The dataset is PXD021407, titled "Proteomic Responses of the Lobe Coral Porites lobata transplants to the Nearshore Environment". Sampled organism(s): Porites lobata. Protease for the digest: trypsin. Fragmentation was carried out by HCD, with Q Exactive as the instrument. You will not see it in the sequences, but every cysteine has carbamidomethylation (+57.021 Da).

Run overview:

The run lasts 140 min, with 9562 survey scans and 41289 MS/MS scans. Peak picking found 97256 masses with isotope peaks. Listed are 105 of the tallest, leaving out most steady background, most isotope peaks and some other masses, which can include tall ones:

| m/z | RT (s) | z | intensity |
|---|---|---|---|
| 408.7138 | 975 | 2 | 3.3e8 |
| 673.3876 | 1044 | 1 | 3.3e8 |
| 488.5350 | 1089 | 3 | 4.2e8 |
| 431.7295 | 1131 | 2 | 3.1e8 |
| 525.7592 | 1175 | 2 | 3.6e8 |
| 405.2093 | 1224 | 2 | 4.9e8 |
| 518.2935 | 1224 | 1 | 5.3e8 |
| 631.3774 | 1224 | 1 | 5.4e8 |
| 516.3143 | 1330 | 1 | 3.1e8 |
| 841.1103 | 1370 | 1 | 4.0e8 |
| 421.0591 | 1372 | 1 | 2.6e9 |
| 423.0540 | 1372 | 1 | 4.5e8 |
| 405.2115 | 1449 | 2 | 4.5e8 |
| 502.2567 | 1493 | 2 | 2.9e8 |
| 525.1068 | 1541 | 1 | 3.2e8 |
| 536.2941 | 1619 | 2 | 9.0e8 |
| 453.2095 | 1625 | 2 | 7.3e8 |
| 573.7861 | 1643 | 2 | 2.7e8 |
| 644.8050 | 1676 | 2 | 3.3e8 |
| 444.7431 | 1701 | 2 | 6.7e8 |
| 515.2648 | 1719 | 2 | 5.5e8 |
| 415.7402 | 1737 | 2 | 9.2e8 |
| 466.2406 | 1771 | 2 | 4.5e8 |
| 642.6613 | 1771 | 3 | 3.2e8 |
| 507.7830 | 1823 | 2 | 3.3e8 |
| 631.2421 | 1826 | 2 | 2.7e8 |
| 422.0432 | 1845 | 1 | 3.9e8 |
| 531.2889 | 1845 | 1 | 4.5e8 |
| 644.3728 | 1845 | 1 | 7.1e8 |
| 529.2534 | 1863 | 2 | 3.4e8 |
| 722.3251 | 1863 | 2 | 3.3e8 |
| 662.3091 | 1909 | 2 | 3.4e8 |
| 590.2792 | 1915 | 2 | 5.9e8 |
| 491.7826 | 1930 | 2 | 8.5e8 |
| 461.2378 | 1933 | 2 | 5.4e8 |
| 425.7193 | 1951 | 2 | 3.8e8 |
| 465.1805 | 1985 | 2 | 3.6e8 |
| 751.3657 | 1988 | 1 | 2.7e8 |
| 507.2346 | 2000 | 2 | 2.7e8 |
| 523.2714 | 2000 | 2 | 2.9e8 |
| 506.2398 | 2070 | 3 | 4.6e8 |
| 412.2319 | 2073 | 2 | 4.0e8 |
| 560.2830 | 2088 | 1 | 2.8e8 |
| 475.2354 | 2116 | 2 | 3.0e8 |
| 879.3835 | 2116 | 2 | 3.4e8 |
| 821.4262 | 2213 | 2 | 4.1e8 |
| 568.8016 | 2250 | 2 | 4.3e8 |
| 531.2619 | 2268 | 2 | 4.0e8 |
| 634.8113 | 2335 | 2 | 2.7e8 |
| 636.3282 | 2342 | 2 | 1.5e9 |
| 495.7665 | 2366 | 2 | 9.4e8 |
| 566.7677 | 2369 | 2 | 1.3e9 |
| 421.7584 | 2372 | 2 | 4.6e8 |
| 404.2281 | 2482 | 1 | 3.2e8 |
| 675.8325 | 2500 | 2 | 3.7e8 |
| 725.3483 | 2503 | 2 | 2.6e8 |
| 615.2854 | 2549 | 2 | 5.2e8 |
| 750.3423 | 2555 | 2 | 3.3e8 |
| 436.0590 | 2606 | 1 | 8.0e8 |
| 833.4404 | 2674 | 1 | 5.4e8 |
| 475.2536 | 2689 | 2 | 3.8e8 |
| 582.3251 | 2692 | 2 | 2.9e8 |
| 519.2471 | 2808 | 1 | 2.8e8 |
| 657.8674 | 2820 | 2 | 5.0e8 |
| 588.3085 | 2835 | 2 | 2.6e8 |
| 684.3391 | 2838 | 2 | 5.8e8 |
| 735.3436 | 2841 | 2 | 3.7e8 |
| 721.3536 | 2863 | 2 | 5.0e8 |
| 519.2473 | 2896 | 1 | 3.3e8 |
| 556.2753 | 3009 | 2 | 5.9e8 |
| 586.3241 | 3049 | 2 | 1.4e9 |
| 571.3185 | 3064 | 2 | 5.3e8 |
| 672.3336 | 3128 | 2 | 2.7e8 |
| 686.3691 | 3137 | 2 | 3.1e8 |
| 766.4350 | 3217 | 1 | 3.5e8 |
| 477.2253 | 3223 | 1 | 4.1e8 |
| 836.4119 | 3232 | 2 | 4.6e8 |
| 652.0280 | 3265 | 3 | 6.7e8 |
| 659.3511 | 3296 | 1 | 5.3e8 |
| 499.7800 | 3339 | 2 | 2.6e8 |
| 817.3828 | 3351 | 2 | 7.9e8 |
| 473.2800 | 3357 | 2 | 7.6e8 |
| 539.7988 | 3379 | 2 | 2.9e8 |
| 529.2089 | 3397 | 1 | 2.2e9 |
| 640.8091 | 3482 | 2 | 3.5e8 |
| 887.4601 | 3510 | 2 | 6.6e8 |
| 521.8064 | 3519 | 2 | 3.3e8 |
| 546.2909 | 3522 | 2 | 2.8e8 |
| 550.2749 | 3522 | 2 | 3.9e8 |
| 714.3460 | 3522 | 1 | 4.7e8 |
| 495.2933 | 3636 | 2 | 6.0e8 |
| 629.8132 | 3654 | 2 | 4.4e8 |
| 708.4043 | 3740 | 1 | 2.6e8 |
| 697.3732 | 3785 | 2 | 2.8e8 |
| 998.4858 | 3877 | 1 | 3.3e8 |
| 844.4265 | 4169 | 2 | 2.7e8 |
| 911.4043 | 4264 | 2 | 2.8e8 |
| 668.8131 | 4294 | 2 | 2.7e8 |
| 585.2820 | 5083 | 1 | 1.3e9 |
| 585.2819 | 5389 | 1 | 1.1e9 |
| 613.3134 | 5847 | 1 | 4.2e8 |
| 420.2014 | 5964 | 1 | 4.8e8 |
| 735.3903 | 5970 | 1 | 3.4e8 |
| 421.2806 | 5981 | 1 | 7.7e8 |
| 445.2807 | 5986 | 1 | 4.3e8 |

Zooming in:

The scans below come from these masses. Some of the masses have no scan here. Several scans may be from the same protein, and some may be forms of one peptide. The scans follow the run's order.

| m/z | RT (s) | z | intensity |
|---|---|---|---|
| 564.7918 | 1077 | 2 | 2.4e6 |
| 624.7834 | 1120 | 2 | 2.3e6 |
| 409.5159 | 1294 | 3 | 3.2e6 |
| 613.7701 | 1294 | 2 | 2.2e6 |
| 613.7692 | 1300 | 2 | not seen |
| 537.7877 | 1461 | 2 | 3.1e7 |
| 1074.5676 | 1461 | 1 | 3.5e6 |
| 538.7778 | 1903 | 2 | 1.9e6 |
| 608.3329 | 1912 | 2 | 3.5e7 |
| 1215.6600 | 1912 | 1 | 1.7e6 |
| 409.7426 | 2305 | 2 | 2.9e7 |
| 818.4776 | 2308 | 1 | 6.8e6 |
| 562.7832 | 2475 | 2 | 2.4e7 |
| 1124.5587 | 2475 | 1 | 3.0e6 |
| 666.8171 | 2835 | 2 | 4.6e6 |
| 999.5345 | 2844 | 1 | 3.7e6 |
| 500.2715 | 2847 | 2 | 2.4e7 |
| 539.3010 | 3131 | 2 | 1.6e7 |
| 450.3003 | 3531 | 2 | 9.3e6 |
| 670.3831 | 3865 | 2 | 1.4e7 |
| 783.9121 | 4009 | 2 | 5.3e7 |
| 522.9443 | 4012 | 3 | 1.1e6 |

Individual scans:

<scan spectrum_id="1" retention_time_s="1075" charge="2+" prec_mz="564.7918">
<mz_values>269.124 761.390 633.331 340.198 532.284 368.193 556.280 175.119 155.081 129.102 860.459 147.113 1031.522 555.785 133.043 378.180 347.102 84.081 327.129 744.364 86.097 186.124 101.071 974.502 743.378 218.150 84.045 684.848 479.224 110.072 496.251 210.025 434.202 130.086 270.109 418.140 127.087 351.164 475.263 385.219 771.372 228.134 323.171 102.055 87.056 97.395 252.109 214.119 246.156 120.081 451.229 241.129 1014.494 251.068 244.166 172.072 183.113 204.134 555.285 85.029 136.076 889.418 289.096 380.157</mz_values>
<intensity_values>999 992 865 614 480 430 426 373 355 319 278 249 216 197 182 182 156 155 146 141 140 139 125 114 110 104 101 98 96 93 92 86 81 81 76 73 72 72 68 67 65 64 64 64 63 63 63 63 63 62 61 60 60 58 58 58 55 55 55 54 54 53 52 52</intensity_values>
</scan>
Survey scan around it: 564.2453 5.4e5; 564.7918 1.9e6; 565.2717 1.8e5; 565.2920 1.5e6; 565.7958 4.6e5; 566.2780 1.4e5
Identified fragments: 175.119 is y1 +R; 246.156 is y2 +A; 475.263 is y5 +GAT; 532.284 is y6 +G; 633.331 is y7 +T; 761.390 is y8 +Q; 860.459 is y9 +V; 974.502 is y10 +N; 1031.522 is y11 +G; 155.081 is b2 +PG; 269.124 is b3 +N; 368.193 is b4 +V; 496.251 is b5 +Q; 743.378 is y8-H2O; 744.364 is y8-NH3; 1014.494 is y11-NH3; 351.164 is b4-NH3; 479.224 is b5-NH3; 127.087 is a2; 241.129 is a3; 340.198 is a4; 555.785 is p-H2O^2; 556.280 is p-NH3^2; 172.072 is internal GN; 186.124 is internal NV-CO; 214.119 is internal NV; 228.134 is internal VQ; 84.045 is Q-NH3 immonium; 87.056 is N immonium; 101.071 is Q immonium
ID: PGNVQTGGATAR - very high, 99%
From: Uncharacterized protein (PLOB_00048380, A0ABN8PUH8)

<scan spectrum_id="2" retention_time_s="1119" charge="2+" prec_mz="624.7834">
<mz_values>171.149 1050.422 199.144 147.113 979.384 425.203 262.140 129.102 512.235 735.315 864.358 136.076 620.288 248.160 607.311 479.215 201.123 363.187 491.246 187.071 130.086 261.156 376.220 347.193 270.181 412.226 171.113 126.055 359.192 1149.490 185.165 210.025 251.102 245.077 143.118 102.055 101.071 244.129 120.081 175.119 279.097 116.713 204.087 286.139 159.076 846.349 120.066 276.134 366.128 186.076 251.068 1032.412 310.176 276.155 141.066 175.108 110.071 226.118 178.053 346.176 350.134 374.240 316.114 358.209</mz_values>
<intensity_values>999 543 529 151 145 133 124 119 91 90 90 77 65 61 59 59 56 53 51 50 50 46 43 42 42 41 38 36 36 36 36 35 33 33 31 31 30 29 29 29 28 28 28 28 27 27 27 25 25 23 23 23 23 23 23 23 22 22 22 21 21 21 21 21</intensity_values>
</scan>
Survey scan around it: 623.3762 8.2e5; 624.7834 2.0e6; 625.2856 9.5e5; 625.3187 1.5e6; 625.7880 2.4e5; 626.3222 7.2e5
Identified fragments: 147.113 is y1 +K; 248.160 is y2 +T; 376.220 is y3 +Q; 491.246 is y4 +D; 620.288 is y5 +E; 735.315 is y6 +D; 864.358 is y7 +E; 979.384 is y8 +D; 1050.422 is y9 +A; 1149.490 is y10 +V; 199.144 is b2 +VV; 270.181 is b3 +A; 129.102 is y1-H2O; 130.086 is y1-NH3; 358.209 is y3-H2O; 359.192 is y3-NH3; 846.349 is y7-H2O; 1032.412 is y9-H2O; 171.149 is a2; 143.118 is internal VA-CO; 159.076 is internal AD-CO; 171.113 is internal VA; 187.071 is internal AD; 245.077 is internal DE; 286.139 is internal VAD; 316.114 is internal ADE; 101.071 is Q immonium; 102.055 is E immonium
ID: VVADEDEDQTK - very high, 99%
From: RNA helicase (PLOB_00045719, A0ABN8N2Y3)

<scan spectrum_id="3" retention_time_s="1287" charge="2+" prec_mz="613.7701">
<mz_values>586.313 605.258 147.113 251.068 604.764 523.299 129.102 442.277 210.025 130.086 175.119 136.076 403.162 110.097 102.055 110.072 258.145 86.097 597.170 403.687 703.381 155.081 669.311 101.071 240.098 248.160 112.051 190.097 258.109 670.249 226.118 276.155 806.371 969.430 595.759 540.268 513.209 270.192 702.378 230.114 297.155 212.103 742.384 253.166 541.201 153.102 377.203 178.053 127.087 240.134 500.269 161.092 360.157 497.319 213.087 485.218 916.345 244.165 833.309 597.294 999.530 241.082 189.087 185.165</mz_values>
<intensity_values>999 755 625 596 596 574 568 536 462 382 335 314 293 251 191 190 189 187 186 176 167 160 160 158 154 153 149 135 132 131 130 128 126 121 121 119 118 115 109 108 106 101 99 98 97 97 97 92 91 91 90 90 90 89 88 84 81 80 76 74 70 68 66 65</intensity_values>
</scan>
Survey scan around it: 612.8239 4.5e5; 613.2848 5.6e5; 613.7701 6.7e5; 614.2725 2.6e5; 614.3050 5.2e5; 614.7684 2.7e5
Identified fragments: 147.113 is y1 +K; 276.155 is y2 +E; 377.203 is y3 +T; 540.268 is y4 +Y; 669.311 is y5 +E; 806.371 is y6 +H; 403.687 is y6^2; 969.430 is y7 +Y; 485.218 is y7^2; 258.109 is b2 +QE; 129.102 is y1-H2O; 130.086 is y1-NH3; 258.145 is y2-H2O; 240.098 is b2-H2O; 241.082 is b2-NH3; 403.162 is b3-H2O; 541.201 is b4-NH3; 670.249 is b5-NH3; 833.309 is b6-NH3; 101.071 is a1; 230.114 is a2; 604.764 is p-H2O^2; 605.258 is p-NH3^2; 102.055 is E immonium; 110.072 is H immonium; 136.076 is Y immonium
ID: QEYHEYTEK - very high, 99%
From: Class II aldolase/adducin N-terminal domain-containing protein (PLOB_00030445, A0ABN8NVV3)

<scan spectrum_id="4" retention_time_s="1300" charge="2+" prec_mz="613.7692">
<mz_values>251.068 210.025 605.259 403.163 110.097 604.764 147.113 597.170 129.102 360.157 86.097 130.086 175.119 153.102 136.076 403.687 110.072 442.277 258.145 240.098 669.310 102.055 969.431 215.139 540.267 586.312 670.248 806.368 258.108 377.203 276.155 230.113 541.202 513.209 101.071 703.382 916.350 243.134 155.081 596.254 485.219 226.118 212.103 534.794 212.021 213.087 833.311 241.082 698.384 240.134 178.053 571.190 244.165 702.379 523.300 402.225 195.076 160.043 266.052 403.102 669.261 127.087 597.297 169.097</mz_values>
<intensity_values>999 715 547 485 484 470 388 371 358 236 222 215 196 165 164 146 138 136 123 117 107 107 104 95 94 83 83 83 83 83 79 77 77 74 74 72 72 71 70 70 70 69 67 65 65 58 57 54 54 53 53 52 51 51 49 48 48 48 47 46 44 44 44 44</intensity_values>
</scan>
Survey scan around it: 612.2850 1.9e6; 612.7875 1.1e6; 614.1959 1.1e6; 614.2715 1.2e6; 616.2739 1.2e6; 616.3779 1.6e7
Same precursor as scan 3 and at about the same time. The peaks in common include that scan's y2, y3, y4, y5, y6, y6^2, y7 and y7^2.
Identified fragments: 147.113 is y1 +K; 276.155 is y2 +E; 377.203 is y3 +T; 540.267 is y4 +Y; 669.310 is y5 +E; 806.368 is y6 +H; 403.687 is y6^2; 969.431 is y7 +Y; 485.219 is y7^2; 258.108 is b2 +QE; 129.102 is y1-H2O; 130.086 is y1-NH3; 258.145 is y2-H2O; 240.098 is b2-H2O; 241.082 is b2-NH3; 403.163 is b3-H2O; 541.202 is b4-NH3; 669.261 is b5-H2O; 670.248 is b5-NH3; 833.311 is b6-NH3; 101.071 is a1; 230.113 is a2; 604.764 is p-H2O^2; 605.259 is p-NH3^2; 102.055 is E immonium; 110.072 is H immonium; 136.076 is Y immonium
ID: QEYHEYTEK - very high, 99%
From: Class II aldolase/adducin N-terminal domain-containing protein (PLOB_00030445, A0ABN8NVV3)

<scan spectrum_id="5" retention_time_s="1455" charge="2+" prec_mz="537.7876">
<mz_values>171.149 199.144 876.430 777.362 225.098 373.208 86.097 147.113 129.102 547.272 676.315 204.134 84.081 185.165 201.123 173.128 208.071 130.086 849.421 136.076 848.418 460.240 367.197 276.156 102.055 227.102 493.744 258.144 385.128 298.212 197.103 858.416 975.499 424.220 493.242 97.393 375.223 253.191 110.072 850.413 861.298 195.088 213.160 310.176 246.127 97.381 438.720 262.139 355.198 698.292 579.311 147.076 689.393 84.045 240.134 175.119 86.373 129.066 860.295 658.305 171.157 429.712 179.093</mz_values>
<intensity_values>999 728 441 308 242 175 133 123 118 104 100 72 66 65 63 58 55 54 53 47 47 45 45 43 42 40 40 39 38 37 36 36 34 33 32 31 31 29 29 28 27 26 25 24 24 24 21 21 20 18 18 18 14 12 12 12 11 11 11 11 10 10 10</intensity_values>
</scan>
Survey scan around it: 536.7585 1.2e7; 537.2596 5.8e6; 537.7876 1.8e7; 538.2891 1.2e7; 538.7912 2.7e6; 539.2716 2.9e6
Identified fragments: 147.113 is y1 +K; 276.156 is y2 +E; 373.208 is y3 +P; 460.240 is y4 +S; 547.272 is y5 +S; 676.315 is y6 +E; 777.362 is y7 +T; 876.430 is y8 +V; 438.720 is y8^2; 975.499 is y9 +V; 199.144 is b2 +VV; 298.212 is b3 +V; 129.102 is y1-H2O; 130.086 is y1-NH3; 258.144 is y2-H2O; 355.198 is y3-H2O; 658.305 is y6-H2O; 858.416 is y8-H2O; 429.712 is y8-H2O^2; 171.149 is a2; 173.128 is internal VT-CO; 201.123 is internal VT; 227.102 is internal PE; 84.045 is E-H2O immonium; 84.081 is K-NH3 immonium; 102.055 is E immonium
ID: VVVTESSPEK - very high, 99%
From: Class II aldolase/adducin N-terminal domain-containing protein (PLOB_00030445, A0ABN8NVV3)
Probably mixed in: SHCIAEVEK (2+, m/z 536.76): 225.098 is b2; 375.223 is y3; 385.128 is b3; 698.292 is b6; 848.418 is y7

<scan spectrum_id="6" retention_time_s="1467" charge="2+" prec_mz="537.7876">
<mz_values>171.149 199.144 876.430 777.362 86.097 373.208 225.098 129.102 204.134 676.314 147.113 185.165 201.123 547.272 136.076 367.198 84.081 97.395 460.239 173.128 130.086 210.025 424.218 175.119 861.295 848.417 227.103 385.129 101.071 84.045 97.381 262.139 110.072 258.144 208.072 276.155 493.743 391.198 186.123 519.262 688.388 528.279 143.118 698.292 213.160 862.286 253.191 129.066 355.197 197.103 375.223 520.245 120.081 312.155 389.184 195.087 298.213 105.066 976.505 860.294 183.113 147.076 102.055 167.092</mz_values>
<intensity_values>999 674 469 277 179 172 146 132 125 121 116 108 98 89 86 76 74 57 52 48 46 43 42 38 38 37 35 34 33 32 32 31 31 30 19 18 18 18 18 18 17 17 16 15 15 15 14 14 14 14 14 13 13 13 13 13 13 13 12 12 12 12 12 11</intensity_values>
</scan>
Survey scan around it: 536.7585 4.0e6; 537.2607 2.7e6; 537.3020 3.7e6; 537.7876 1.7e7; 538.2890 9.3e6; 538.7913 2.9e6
The same precursor as scan 5 and at about the same time. The peaks in common include scan 5's y1, y2, y3, y4, y5, y6, y7 and y8.
Identified fragments: 147.113 is y1 +K; 276.155 is y2 +E; 373.208 is y3 +P; 460.239 is y4 +S; 547.272 is y5 +S; 676.314 is y6 +E; 777.362 is y7 +T; 389.184 is y7^2; 876.430 is y8 +V; 199.144 is b2 +VV; 298.213 is b3 +V; 129.102 is y1-H2O; 130.086 is y1-NH3; 258.144 is y2-H2O; 355.197 is y3-H2O; 171.149 is a2; 173.128 is internal VT-CO; 183.113 is internal VT-H2O; 201.123 is internal VT; 227.103 is internal PE; 84.045 is E-H2O immonium; 84.081 is K-NH3 immonium; 102.055 is E immonium
ID: VVVTESSPEK - very high, 99%
From: Class II aldolase/adducin N-terminal domain-containing protein (PLOB_00030445, A0ABN8NVV3)
Probably mixed in: SHCIAEVEK (2+, m/z 536.76): 225.098 is b2; 375.223 is y3; 385.129 is b3; 688.388 is y6; 698.292 is b6; 848.417 is y7

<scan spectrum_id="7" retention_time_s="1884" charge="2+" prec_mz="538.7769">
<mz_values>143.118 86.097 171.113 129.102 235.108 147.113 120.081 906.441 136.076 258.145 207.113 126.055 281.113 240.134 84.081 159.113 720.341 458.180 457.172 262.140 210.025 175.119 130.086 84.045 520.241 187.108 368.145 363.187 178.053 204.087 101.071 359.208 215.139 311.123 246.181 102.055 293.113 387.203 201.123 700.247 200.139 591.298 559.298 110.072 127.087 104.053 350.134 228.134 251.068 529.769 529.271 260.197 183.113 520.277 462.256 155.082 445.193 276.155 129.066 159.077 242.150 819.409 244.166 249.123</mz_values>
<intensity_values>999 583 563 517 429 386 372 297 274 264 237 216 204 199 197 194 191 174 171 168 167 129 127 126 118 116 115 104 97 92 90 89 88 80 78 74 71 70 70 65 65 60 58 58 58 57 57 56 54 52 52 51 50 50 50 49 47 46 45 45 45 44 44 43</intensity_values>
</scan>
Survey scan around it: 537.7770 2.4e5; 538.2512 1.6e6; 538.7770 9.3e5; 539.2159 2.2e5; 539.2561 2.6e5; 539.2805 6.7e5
Identified fragments: 147.113 is y1 +K; 276.155 is y2 +E; 363.187 is y3 +S; 462.256 is y4 +V; 591.298 is y5 +E; 720.341 is y6 +E; 819.409 is y7 +V; 906.441 is y8 +S; 171.113 is b2 +AV; 258.145 is b3 +S; 129.102 is y1-H2O; 130.086 is y1-NH3; 240.134 is b3-H2O; 143.118 is a2; 529.769 is p-H2O^2; 445.193 is internal SVEE; 84.045 is E-H2O immonium; 84.081 is K-NH3 immonium; 102.055 is E immonium
ID: AVSVEEVSEK - very high, 99%
From: non-specific serine/threonine protein kinase (PLOB_00029687, A0ABN8RY74)

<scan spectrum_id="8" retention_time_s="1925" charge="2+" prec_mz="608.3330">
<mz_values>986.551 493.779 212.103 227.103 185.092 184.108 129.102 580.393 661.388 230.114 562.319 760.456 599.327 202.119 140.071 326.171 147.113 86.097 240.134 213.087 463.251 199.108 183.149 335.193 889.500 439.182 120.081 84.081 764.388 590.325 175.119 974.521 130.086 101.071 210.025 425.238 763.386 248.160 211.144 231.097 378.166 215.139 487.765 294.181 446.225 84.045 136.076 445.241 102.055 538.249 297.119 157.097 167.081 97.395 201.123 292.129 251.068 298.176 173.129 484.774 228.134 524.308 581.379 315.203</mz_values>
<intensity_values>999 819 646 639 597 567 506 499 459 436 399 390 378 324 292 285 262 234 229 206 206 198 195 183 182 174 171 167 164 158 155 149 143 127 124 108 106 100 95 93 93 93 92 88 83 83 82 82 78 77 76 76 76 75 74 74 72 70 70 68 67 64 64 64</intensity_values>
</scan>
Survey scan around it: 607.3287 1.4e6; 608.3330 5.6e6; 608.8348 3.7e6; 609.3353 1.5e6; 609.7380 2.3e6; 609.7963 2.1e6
Identified fragments: 147.113 is y1 +K; 248.160 is y2 +T; 335.193 is y3 +S; 463.251 is y4 +Q; 562.319 is y5 +V; 661.388 is y6 +V; 760.456 is y7 +V; 889.500 is y8 +E; 986.551 is y9 +P; 493.779 is y9^2; 230.114 is b2 +QT; 129.102 is y1-H2O; 130.086 is y1-NH3; 445.241 is y4-H2O; 446.225 is y4-NH3; 484.774 is y9-H2O^2; 212.103 is b2-H2O; 213.087 is b2-NH3; 439.182 is b4-NH3; 538.249 is b5-NH3; 101.071 is a1; 202.119 is a2; 599.327 is p-H2O^2; 199.108 is internal TP; 227.103 is internal PE; 228.134 is internal VQ; 326.171 is internal PEV; 425.238 is internal PEVV; 524.308 is internal PEVVV; 84.045 is E-H2O immonium; 84.081 is K-NH3 immonium; 102.055 is E immonium
ID: QTPEVVVQSTK - very high, 99%
From: Class II aldolase/adducin N-terminal domain-containing protein (PLOB_00030445, A0ABN8NVV3)

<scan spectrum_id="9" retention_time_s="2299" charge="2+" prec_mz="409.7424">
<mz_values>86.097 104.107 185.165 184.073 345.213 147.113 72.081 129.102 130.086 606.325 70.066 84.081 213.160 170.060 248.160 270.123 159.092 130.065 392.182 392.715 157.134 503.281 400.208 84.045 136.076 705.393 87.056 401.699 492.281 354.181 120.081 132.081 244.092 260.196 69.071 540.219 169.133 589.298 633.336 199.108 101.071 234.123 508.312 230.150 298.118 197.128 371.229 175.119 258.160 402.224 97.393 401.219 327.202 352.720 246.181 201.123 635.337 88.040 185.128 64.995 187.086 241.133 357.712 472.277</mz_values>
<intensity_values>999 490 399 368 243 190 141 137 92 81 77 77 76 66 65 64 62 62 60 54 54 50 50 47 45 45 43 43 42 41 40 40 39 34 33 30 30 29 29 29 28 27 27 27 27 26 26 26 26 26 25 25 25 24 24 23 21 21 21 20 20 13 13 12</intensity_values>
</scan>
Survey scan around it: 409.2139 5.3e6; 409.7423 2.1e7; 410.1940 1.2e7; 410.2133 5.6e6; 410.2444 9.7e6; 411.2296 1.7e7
Identified fragments: 147.113 is y1 +K; 248.160 is y2 +T; 345.213 is y3 +P; 492.281 is y4 +F; 606.325 is y5 +N; 705.393 is y6 +V; 213.160 is b2 +IV; 327.202 is b3 +N; 129.102 is y1-H2O; 130.086 is y1-NH3; 230.150 is y2-H2O; 589.298 is y5-NH3; 185.165 is a2; 199.108 is internal PT; 70.066 is P immonium; 72.081 is V immonium; 84.081 is K-NH3 immonium; 86.097 is L/I immonium; 87.056 is N immonium; 120.081 is F immonium
ID: IVNFPTK - very high, 99%
From: a variant or close relative of Uncharacterized protein (PLOB_00048380, A0ABN8PUH8)

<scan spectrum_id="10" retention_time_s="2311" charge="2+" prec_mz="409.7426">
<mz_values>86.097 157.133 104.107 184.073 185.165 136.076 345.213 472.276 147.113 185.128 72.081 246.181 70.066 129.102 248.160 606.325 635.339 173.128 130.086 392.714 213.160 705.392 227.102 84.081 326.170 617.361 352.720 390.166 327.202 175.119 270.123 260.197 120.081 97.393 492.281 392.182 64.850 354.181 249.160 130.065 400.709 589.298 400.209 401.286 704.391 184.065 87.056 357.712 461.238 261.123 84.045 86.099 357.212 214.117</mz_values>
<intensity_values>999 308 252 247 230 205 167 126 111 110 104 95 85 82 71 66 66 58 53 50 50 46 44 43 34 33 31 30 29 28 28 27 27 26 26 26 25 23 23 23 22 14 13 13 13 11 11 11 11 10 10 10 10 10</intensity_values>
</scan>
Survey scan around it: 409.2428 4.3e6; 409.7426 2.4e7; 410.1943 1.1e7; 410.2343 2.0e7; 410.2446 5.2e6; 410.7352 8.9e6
Same precursor as scan 9 and at about the same time. Shared peaks include scan 9's b2, b3, y1, y2, y3, y4, y5 and y6.
Identified fragments: 147.113 is y1 +K; 248.160 is y2 +T; 345.213 is y3 +P; 492.281 is y4 +F; 606.325 is y5 +N; 705.392 is y6 +V; 213.160 is b2 +IV; 327.202 is b3 +N; 129.102 is y1-H2O; 130.086 is y1-NH3; 589.298 is y5-NH3; 185.165 is a2; 214.117 is internal VN; 70.066 is P immonium; 72.081 is V immonium; 84.081 is K-NH3 immonium; 86.097 is L/I immonium; 87.056 is N immonium; 120.081 is F immonium
ID: IVNFPTK - very high, 99%
From: a variant or close relative of Uncharacterized protein (PLOB_00048380, A0ABN8PUH8)

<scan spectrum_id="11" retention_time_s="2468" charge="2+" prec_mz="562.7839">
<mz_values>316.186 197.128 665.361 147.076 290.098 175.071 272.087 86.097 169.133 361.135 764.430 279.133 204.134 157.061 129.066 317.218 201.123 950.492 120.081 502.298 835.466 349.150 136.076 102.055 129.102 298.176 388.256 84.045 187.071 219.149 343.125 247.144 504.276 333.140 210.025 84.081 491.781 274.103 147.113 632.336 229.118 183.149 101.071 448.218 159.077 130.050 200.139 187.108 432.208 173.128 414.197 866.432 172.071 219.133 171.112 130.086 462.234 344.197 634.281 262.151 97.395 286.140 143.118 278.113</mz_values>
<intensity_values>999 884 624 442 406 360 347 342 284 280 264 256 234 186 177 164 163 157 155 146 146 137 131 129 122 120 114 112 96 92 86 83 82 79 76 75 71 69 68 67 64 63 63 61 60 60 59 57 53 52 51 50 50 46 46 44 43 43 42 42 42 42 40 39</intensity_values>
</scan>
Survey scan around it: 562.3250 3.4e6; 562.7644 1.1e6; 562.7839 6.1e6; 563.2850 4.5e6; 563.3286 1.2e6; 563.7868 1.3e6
Identified fragments: 147.113 is y1 +K; 204.134 is y2 +G; 317.218 is y3 +L; 388.256 is y4 +A; 502.298 is y5 +N; 665.361 is y6 +Y; 764.430 is y7 +V; 835.466 is y8 +A; 950.492 is y9 +D; 175.071 is b2 +SS; 290.098 is b3 +D; 361.135 is b4 +A; 129.102 is y1-H2O; 130.086 is y1-NH3; 187.108 is y2-NH3; 157.061 is b2-H2O; 272.087 is b3-H2O; 343.125 is b4-H2O; 147.076 is a2; 333.140 is a4; 143.118 is internal AV-CO; 159.077 is internal DA-CO; 171.112 is internal AV; 187.071 is internal DA; 274.103 is internal SDA; 278.113 is internal YN; 286.140 is internal DAV; 349.150 is internal YNA; 448.218 is internal AVYN; 462.234 is internal YNAL; 84.081 is K-NH3 immonium; 86.097 is L/I immonium; 136.076 is Y immonium
ID: SSDAVYNALGK - very high, 99%
From: Carbonic anhydrase (PLOB_00019838, A0ABN8NL57)

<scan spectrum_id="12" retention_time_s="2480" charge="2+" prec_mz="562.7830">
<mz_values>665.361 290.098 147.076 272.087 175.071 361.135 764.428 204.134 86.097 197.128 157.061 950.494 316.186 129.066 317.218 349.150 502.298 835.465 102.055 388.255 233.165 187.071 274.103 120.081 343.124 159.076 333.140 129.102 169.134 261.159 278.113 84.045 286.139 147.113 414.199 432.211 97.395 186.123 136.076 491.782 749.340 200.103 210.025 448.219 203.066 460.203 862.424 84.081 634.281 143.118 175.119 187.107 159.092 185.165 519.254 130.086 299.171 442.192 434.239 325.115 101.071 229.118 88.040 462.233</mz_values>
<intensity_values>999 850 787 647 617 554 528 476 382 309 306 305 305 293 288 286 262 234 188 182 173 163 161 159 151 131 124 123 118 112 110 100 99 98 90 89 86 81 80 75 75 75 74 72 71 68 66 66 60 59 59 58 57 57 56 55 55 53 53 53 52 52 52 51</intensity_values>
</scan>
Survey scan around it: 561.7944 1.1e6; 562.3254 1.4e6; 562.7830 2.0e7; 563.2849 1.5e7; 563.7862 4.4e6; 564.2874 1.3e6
The same precursor as scan 11 and at about the same time. The peaks in common include scan 11's y2, y3, y4, y5, y6, y7, y8 and y9.
Identified fragments: 147.113 is y1 +K; 204.134 is y2 +G; 317.218 is y3 +L; 388.255 is y4 +A; 502.298 is y5 +N; 665.361 is y6 +Y; 764.428 is y7 +V; 835.465 is y8 +A; 950.494 is y9 +D; 175.071 is b2 +SS; 290.098 is b3 +D; 361.135 is b4 +A; 460.203 is b5 +V; 129.102 is y1-H2O; 130.086 is y1-NH3; 186.123 is y2-H2O; 187.107 is y2-NH3; 157.061 is b2-H2O; 272.087 is b3-H2O; 343.124 is b4-H2O; 442.192 is b5-H2O; 147.076 is a2; 333.140 is a4; 432.211 is a5; 159.076 is internal DA-CO; 187.071 is internal DA; 203.066 is internal SD; 274.103 is internal SDA; 278.113 is internal YN; 286.139 is internal DAV; 299.171 is internal NAL; 349.150 is internal YNA; 448.219 is internal AVYN; 462.233 is internal YNAL; 84.081 is K-NH3 immonium; 86.097 is L/I immonium; 88.040 is D immonium; 136.076 is Y immonium
ID: SSDAVYNALGK - very high, 99%
From: Carbonic anhydrase (PLOB_00019838, A0ABN8NL57)

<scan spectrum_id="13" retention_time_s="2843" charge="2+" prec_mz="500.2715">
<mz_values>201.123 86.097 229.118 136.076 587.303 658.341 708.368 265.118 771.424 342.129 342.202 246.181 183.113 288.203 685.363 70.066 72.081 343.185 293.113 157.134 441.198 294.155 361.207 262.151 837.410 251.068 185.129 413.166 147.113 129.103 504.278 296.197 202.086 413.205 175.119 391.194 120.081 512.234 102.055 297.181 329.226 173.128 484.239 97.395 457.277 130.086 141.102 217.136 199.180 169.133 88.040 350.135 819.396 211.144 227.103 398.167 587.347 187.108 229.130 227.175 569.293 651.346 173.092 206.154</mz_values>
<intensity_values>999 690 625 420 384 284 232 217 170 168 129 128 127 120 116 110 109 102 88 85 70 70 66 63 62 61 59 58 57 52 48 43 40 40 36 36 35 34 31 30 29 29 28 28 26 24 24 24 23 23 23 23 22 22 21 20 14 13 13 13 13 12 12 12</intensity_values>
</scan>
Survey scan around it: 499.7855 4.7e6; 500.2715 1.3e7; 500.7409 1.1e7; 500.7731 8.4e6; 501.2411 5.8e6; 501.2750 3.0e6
Identified fragments: 147.113 is y1 +K; 246.181 is y2 +V; 361.207 is y3 +D; 587.303 is y5 +PE; 294.155 is y5^2; 658.341 is y6 +A; 771.424 is y7 +L; 229.118 is b2 +DL; 342.202 is b3 +L; 129.103 is y1-H2O; 130.086 is y1-NH3; 569.293 is y5-H2O; 88.040 is a1; 201.123 is a2; 157.134 is internal LA-CO; 185.129 is internal LA; 199.180 is internal LL-CO; 227.103 is internal PE; 227.175 is internal LL; 342.129 is internal PED; 413.166 is internal APED; 441.198 is internal PEDV; 70.066 is P immonium; 72.081 is V immonium; 86.097 is L/I immonium; 102.055 is E immonium
ID: DLLAPEDVK - very high, 99%
From: Uncharacterized protein (PLOB_00048380, A0ABN8PUH8)
Probably mixed in: YEGFLESR (2+, m/z 500.74): 175.119 is y1; 262.151 is y2; 293.113 is b2; 350.135 is b3; 391.194 is y3; 504.278 is y4; 651.346 is y5; 708.368 is y6; 837.410 is y7

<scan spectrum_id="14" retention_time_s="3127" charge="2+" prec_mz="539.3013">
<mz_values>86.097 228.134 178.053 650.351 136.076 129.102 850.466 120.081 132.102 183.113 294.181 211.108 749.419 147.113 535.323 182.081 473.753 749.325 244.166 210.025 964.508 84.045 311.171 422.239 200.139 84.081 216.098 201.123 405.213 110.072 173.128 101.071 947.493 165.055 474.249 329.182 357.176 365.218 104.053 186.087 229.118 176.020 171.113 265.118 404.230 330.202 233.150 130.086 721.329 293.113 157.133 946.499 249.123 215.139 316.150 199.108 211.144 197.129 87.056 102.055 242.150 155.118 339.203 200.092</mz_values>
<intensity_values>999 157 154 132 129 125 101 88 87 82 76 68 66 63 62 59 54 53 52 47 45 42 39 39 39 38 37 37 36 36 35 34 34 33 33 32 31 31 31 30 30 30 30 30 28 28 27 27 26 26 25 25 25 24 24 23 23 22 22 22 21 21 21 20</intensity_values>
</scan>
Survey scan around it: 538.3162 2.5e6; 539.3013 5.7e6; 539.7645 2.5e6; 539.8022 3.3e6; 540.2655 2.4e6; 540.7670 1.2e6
Identified fragments: 147.113 is y1 +K; 294.181 is y2 +F; 422.239 is y3 +Q; 535.323 is y4 +I; 650.351 is y5 +D; 749.419 is y6 +V; 850.466 is y7 +T; 964.508 is y8 +N; 228.134 is b2 +IN; 329.182 is b3 +T; 129.102 is y1-H2O; 130.086 is y1-NH3; 404.230 is y3-H2O; 405.213 is y3-NH3; 946.499 is y8-H2O; 473.753 is y8-H2O^2; 474.249 is y8-NH3^2; 211.108 is b2-NH3; 311.171 is b3-H2O; 200.139 is a2; 173.128 is internal TV-CO; 183.113 is internal TV-H2O; 201.123 is internal TV; 216.098 is internal NT; 229.118 is internal DI; 242.150 is internal IQ; 316.150 is internal TVD; 357.176 is internal DIQ; 84.045 is Q-NH3 immonium; 84.081 is K-NH3 immonium; 86.097 is L/I immonium; 87.056 is N immonium; 101.071 is Q immonium; 120.081 is F immonium
ID: INTVDIQFK - very high, 99%
From: Uncharacterized protein (PLOB_00048380, A0ABN8PUH8)

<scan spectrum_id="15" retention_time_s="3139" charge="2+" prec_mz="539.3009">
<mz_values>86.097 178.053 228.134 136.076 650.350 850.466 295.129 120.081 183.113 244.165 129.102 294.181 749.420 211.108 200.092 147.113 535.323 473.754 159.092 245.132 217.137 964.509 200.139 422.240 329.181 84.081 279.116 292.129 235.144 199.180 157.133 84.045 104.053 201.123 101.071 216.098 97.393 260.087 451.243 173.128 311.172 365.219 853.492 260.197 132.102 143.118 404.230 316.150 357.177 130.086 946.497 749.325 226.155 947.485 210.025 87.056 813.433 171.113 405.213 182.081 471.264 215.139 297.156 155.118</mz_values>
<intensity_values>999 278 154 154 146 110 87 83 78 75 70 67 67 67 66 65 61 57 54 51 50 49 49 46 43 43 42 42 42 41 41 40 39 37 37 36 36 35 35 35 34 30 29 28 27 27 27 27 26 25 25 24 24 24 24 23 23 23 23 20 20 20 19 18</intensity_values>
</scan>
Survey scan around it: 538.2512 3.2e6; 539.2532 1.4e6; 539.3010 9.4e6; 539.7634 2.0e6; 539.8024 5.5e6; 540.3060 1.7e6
The same precursor as scan 14 and at about the same time. Recurring here: that scan's y1, y2, y3, y4, y5, y6, y7 and y8.
Identified fragments: 147.113 is y1 +K; 294.181 is y2 +F; 422.240 is y3 +Q; 535.323 is y4 +I; 650.350 is y5 +D; 749.420 is y6 +V; 850.466 is y7 +T; 964.509 is y8 +N; 228.134 is b2 +IN; 329.181 is b3 +T; 129.102 is y1-H2O; 130.086 is y1-NH3; 404.230 is y3-H2O; 405.213 is y3-NH3; 946.497 is y8-H2O; 947.485 is y8-NH3; 473.754 is y8-H2O^2; 211.108 is b2-NH3; 311.172 is b3-H2O; 200.139 is a2; 173.128 is internal TV-CO; 183.113 is internal TV-H2O; 201.123 is internal TV; 216.098 is internal NT; 316.150 is internal TVD; 357.177 is internal DIQ; 84.045 is Q-NH3 immonium; 84.081 is K-NH3 immonium; 86.097 is L/I immonium; 87.056 is N immonium; 101.071 is Q immonium; 120.081 is F immonium
ID: INTVDIQFK - very high, 99%
From: Uncharacterized protein (PLOB_00048380, A0ABN8PUH8)

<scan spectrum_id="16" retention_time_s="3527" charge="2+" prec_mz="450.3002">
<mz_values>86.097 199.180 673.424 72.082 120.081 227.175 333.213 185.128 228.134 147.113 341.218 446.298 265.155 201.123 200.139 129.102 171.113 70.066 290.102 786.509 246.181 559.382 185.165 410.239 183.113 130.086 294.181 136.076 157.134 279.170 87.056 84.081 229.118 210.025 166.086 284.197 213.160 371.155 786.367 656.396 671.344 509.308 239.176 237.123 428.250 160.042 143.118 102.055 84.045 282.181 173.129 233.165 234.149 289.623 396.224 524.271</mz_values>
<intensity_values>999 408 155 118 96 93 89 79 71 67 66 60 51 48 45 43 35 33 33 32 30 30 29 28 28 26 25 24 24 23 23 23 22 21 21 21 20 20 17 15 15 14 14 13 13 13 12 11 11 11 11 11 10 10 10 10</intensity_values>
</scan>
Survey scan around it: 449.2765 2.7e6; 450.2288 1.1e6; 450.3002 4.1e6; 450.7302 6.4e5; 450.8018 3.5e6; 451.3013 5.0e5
Identified fragments: 147.113 is y1 +K; 246.181 is y2 +V; 333.213 is y3 +S; 446.298 is y4 +I; 559.382 is y5 +I; 673.424 is y6 +N; 786.509 is y7 +L; 227.175 is b2 +LL; 341.218 is b3 +N; 129.102 is y1-H2O; 130.086 is y1-NH3; 656.396 is y6-NH3; 199.180 is a2; 173.129 is internal IS-CO; 183.113 is internal IS-H2O; 200.139 is internal LN-CO; 201.123 is internal IS; 228.134 is internal LN; 428.250 is internal NIIS; 72.082 is V immonium; 84.081 is K-NH3 immonium; 86.097 is L/I immonium; 87.056 is N immonium
ID: LLNIISVK - very high, 98%
From: Uncharacterized protein (PLOB_00048380, A0ABN8PUH8)

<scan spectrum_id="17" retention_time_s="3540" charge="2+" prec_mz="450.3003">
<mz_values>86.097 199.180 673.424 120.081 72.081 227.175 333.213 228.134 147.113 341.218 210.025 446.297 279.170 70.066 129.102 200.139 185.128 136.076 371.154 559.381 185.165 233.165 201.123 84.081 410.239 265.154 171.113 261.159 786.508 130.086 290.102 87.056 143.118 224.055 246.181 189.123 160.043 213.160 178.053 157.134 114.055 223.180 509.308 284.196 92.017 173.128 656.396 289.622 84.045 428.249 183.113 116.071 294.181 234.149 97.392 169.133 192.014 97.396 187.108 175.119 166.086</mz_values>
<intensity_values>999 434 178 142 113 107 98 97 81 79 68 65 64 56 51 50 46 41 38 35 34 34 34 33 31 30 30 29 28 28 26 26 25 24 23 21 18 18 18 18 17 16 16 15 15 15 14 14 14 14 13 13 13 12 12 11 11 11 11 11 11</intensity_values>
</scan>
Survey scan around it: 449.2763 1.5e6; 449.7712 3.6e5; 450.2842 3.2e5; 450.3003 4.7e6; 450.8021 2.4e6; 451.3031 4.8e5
The same precursor as scan 16 and at about the same time. Shared peaks include scan 16's b3, y1, y2, y3, y4, y5, y6 and y7.
Identified fragments: 147.113 is y1 +K; 246.181 is y2 +V; 333.213 is y3 +S; 446.297 is y4 +I; 559.381 is y5 +I; 673.424 is y6 +N; 786.508 is y7 +L; 227.175 is b2 +LL; 341.218 is b3 +N; 129.102 is y1-H2O; 130.086 is y1-NH3; 656.396 is y6-NH3; 199.180 is a2; 173.128 is internal IS-CO; 183.113 is internal IS-H2O; 187.108 is internal SV; 200.139 is internal LN-CO; 201.123 is internal IS; 228.134 is internal LN; 428.249 is internal NIIS; 72.081 is V immonium; 84.081 is K-NH3 immonium; 86.097 is L/I immonium; 87.056 is N immonium
ID: LLNIISVK - very high, 99%
From: Uncharacterized protein (PLOB_00048380, A0ABN8PUH8)

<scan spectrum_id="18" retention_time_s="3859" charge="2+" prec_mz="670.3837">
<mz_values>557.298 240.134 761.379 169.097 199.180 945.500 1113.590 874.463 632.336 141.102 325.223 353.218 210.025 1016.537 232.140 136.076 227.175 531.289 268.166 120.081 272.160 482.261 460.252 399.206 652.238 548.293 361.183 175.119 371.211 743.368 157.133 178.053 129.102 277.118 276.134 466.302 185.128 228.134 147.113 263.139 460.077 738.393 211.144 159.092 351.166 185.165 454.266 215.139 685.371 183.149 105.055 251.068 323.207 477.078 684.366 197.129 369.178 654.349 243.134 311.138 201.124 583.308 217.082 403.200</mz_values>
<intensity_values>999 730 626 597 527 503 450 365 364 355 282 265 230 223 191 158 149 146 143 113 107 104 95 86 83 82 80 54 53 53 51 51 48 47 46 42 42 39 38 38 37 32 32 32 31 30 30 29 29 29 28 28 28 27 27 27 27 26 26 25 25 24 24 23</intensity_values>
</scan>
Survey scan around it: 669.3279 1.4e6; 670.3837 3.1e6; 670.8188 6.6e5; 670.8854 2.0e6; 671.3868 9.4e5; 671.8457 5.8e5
Identified fragments: 175.119 is y1 +R; 232.140 is y2 +G; 361.183 is y3 +E; 460.252 is y4 +V; 531.289 is y5 +A; 632.336 is y6 +T; 761.379 is y7 +E; 874.463 is y8 +I; 945.500 is y9 +A; 1016.537 is y10 +A; 1113.590 is y11 +P; 557.298 is y11^2; 227.175 is b2 +LI; 466.302 is b5 +PAA; 743.368 is y7-H2O; 548.293 is y11-H2O^2; 199.180 is a2; 141.102 is internal PA-CO; 157.133 is internal AI-CO; 169.097 is internal PA; 183.149 is internal IP-CO; 185.128 is internal AI; 211.144 is internal IP; 215.139 is internal IE-CO; 240.134 is internal PAA; 243.134 is internal IE; 272.160 is internal TAV; 353.218 is internal IPAA; 482.261 is internal PAAIE; 583.308 is internal PAAIET
ID: LIPAAIETAVEGR - very high, 99%
From: Uncharacterized protein (PLOB_00048380, A0ABN8PUH8)

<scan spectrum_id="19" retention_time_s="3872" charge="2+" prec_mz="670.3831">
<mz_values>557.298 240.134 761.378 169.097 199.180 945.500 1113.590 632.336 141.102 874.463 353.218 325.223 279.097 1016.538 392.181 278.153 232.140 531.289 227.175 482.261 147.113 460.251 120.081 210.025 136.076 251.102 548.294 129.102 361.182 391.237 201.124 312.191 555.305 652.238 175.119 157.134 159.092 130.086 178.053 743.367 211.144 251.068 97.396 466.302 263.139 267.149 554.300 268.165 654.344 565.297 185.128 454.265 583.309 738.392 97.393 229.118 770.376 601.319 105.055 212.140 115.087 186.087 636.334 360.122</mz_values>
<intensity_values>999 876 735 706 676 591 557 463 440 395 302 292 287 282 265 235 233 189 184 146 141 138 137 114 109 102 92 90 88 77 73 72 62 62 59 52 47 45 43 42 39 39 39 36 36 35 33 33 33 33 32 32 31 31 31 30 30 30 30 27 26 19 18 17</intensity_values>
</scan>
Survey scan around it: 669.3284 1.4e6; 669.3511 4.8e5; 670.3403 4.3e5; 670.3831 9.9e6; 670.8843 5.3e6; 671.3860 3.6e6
The same precursor as scan 18 and at about the same time. The peaks in common include scan 18's y5, y6, y7, y8, y9, y10, y11 and y11^2.
Identified fragments: 175.119 is y1 +R; 232.140 is y2 +G; 361.182 is y3 +E; 460.251 is y4 +V; 531.289 is y5 +A; 632.336 is y6 +T; 761.378 is y7 +E; 874.463 is y8 +I; 945.500 is y9 +A; 1016.538 is y10 +A; 1113.590 is y11 +P; 557.298 is y11^2; 227.175 is b2 +LI; 466.302 is b5 +PAA; 743.367 is y7-H2O; 548.294 is y11-H2O^2; 199.180 is a2; 141.102 is internal PA-CO; 157.134 is internal AI-CO; 169.097 is internal PA; 185.128 is internal AI; 201.124 is internal VE-CO; 211.144 is internal IP; 229.118 is internal VE; 240.134 is internal PAA; 353.218 is internal IPAA; 482.261 is internal PAAIE; 583.309 is internal PAAIET
ID: LIPAAIETAVEGR - very high, 99%
From: Uncharacterized protein (PLOB_00048380, A0ABN8PUH8)

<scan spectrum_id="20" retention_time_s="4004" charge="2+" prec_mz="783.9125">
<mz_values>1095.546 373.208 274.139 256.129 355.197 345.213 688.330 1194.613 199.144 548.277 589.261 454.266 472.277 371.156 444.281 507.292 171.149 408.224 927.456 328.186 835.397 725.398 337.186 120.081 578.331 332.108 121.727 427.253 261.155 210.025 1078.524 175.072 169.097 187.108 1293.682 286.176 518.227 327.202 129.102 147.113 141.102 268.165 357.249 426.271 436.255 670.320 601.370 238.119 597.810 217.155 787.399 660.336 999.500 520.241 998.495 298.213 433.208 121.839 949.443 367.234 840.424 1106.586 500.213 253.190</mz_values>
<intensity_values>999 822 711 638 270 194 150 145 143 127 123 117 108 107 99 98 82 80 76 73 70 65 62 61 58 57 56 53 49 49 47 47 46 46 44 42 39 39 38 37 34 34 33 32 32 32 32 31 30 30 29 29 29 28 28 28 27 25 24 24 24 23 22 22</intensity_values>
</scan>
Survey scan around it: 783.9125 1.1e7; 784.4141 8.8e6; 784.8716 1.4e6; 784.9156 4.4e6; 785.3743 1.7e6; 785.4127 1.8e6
Identified fragments: 147.113 is y1 +K; 261.155 is y2 +N; 408.224 is y3 +F; 507.292 is y4 +V; 578.331 is y5 +A; 725.398 is y6 +F; 840.424 is y7 +D; 927.456 is y8 +S; 998.495 is y9 +A; 1095.546 is y10 +P; 548.277 is y10^2; 1194.613 is y11 +V; 597.810 is y11^2; 1293.682 is y12 +V; 175.072 is b2 +SS; 274.139 is b3 +V; 373.208 is b4 +V; 472.277 is b5 +V; 129.102 is y1-H2O; 1078.524 is y10-NH3; 256.129 is b3-H2O; 355.197 is b4-H2O; 454.266 is b5-H2O; 345.213 is a4; 444.281 is a5; 141.102 is internal PA-CO; 169.097 is internal PA; 171.149 is internal VV-CO; 187.108 is internal SV; 199.144 is internal VV; 268.165 is internal VPA; 286.176 is internal SVV; 298.213 is internal VVV; 367.234 is internal VVPA; 371.156 is internal PASD; 433.208 is internal DFAV; 518.227 is internal PASDF; 589.261 is internal PASDFA; 120.081 is F immonium; 999.500 is y9 isotope
ID: SSVVVPASDFAVFNK - very high, 99%
From: Carbonic anhydrase (PLOB_00019838, A0ABN8NL57)

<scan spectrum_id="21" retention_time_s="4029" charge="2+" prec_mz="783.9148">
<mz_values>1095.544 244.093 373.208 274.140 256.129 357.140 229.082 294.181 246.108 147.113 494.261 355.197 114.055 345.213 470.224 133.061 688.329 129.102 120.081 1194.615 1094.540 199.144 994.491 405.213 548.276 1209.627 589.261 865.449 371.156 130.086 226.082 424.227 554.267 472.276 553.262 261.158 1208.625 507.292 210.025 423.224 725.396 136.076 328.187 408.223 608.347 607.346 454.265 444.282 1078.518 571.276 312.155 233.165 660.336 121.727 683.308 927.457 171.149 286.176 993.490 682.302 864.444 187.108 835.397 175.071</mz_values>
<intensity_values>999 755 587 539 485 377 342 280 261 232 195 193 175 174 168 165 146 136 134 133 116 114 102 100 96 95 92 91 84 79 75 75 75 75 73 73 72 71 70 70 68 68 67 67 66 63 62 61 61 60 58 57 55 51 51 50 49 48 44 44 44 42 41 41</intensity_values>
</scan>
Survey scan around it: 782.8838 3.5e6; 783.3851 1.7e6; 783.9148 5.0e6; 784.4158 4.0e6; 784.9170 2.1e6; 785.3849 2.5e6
Same precursor as scan 20 and at about the same time. Recurring here: that scan's y2, y3, y4, y6, y8, y10, y10^2 and y11.
Identified fragments: 147.113 is y1 +K; 261.158 is y2 +N; 408.223 is y3 +F; 507.292 is y4 +V; 725.396 is y6 +FA; 927.457 is y8 +SD; 1095.544 is y10 +PA; 548.276 is y10^2; 1194.615 is y11 +V; 175.071 is b2 +SS; 274.140 is b3 +V; 373.208 is b4 +V; 472.276 is b5 +V; 129.102 is y1-H2O; 130.086 is y1-NH3; 1078.518 is y10-NH3; 256.129 is b3-H2O; 355.197 is b4-H2O; 454.265 is b5-H2O; 345.213 is a4; 444.282 is a5; 171.149 is internal VV-CO; 187.108 is internal SV; 199.144 is internal VV; 286.176 is internal SVV; 371.156 is internal PASD; 589.261 is internal PASDFA; 120.081 is F immonium
ID: SSVVVPASDFAVFNK - very high, 99%
From: Carbonic anhydrase (PLOB_00019838, A0ABN8NL57)

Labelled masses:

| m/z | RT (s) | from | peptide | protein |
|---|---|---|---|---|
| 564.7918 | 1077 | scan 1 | PGNVQTGGATAR | Uncharacterized protein (A0ABN8PUH8) |
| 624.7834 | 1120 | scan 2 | VVADEDEDQTK | RNA helicase (A0ABN8N2Y3) |
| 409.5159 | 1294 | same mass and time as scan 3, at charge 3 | QEYHEYTEK | Class II aldolase/adducin N-terminal domain-containing protein (A0ABN8NVV3) |
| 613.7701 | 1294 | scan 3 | QEYHEYTEK | Class II aldolase/adducin N-terminal domain-containing protein (A0ABN8NVV3) |
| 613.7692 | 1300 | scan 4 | QEYHEYTEK | Class II aldolase/adducin N-terminal domain-containing protein (A0ABN8NVV3) |
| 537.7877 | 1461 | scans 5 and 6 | VVVTESSPEK | Class II aldolase/adducin N-terminal domain-containing protein (A0ABN8NVV3) |
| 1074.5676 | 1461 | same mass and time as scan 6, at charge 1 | VVVTESSPEK | Class II aldolase/adducin N-terminal domain-containing protein (A0ABN8NVV3) |
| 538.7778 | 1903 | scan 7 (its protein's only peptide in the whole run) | AVSVEEVSEK | non-specific serine/threonine protein kinase (A0ABN8RY74) (rests on one peptide) |
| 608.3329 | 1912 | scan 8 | QTPEVVVQSTK | Class II aldolase/adducin N-terminal domain-containing protein (A0ABN8NVV3) |
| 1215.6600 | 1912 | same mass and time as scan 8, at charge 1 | QTPEVVVQSTK | Class II aldolase/adducin N-terminal domain-containing protein (A0ABN8NVV3) |
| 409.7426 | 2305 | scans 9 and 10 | IVNFPTK | a variant or close relative of Uncharacterized protein (A0ABN8PUH8) |
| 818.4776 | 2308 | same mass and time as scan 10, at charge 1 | IVNFPTK | a variant or close relative of Uncharacterized protein (A0ABN8PUH8) |
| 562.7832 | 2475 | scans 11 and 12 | SSDAVYNALGK | Carbonic anhydrase (A0ABN8NL57) |
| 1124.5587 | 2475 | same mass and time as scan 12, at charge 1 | SSDAVYNALGK | Carbonic anhydrase (A0ABN8NL57) |
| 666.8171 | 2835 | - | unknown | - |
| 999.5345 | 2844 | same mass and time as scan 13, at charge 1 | DLLAPEDVK | Uncharacterized protein (A0ABN8PUH8) |
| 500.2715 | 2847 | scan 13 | DLLAPEDVK | Uncharacterized protein (A0ABN8PUH8) |
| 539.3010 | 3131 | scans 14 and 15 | INTVDIQFK | Uncharacterized protein (A0ABN8PUH8) |
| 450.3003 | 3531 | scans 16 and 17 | LLNIISVK | Uncharacterized protein (A0ABN8PUH8) |
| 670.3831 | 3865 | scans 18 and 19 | LIPAAIETAVEGR | Uncharacterized protein (A0ABN8PUH8) |
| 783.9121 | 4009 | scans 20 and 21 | SSVVVPASDFAVFNK | Carbonic anhydrase (A0ABN8NL57) |
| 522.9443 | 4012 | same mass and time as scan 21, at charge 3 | SSVVVPASDFAVFNK | Carbonic anhydrase (A0ABN8NL57) |

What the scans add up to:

- Scans 1, 9, 10, 13, 14, 15, 16, 17, 18 and 19: 6 peptides of Uncharacterized protein (PLOB_00048380, A0ABN8PUH8) or of its close relatives.
- Scans 3, 4, 5, 6 and 8: 3 peptides of Class II aldolase/adducin N-terminal domain-containing protein (PLOB_00030445, A0ABN8NVV3). These scans cover residues 468-488 and 500-508 of its 597 residues.
- Scans 11, 12, 20 and 21: 2 peptides of Carbonic anhydrase (PLOB_00019838, A0ABN8NL57). These scans cover residues 75-85 and 211-225 of its 343 residues.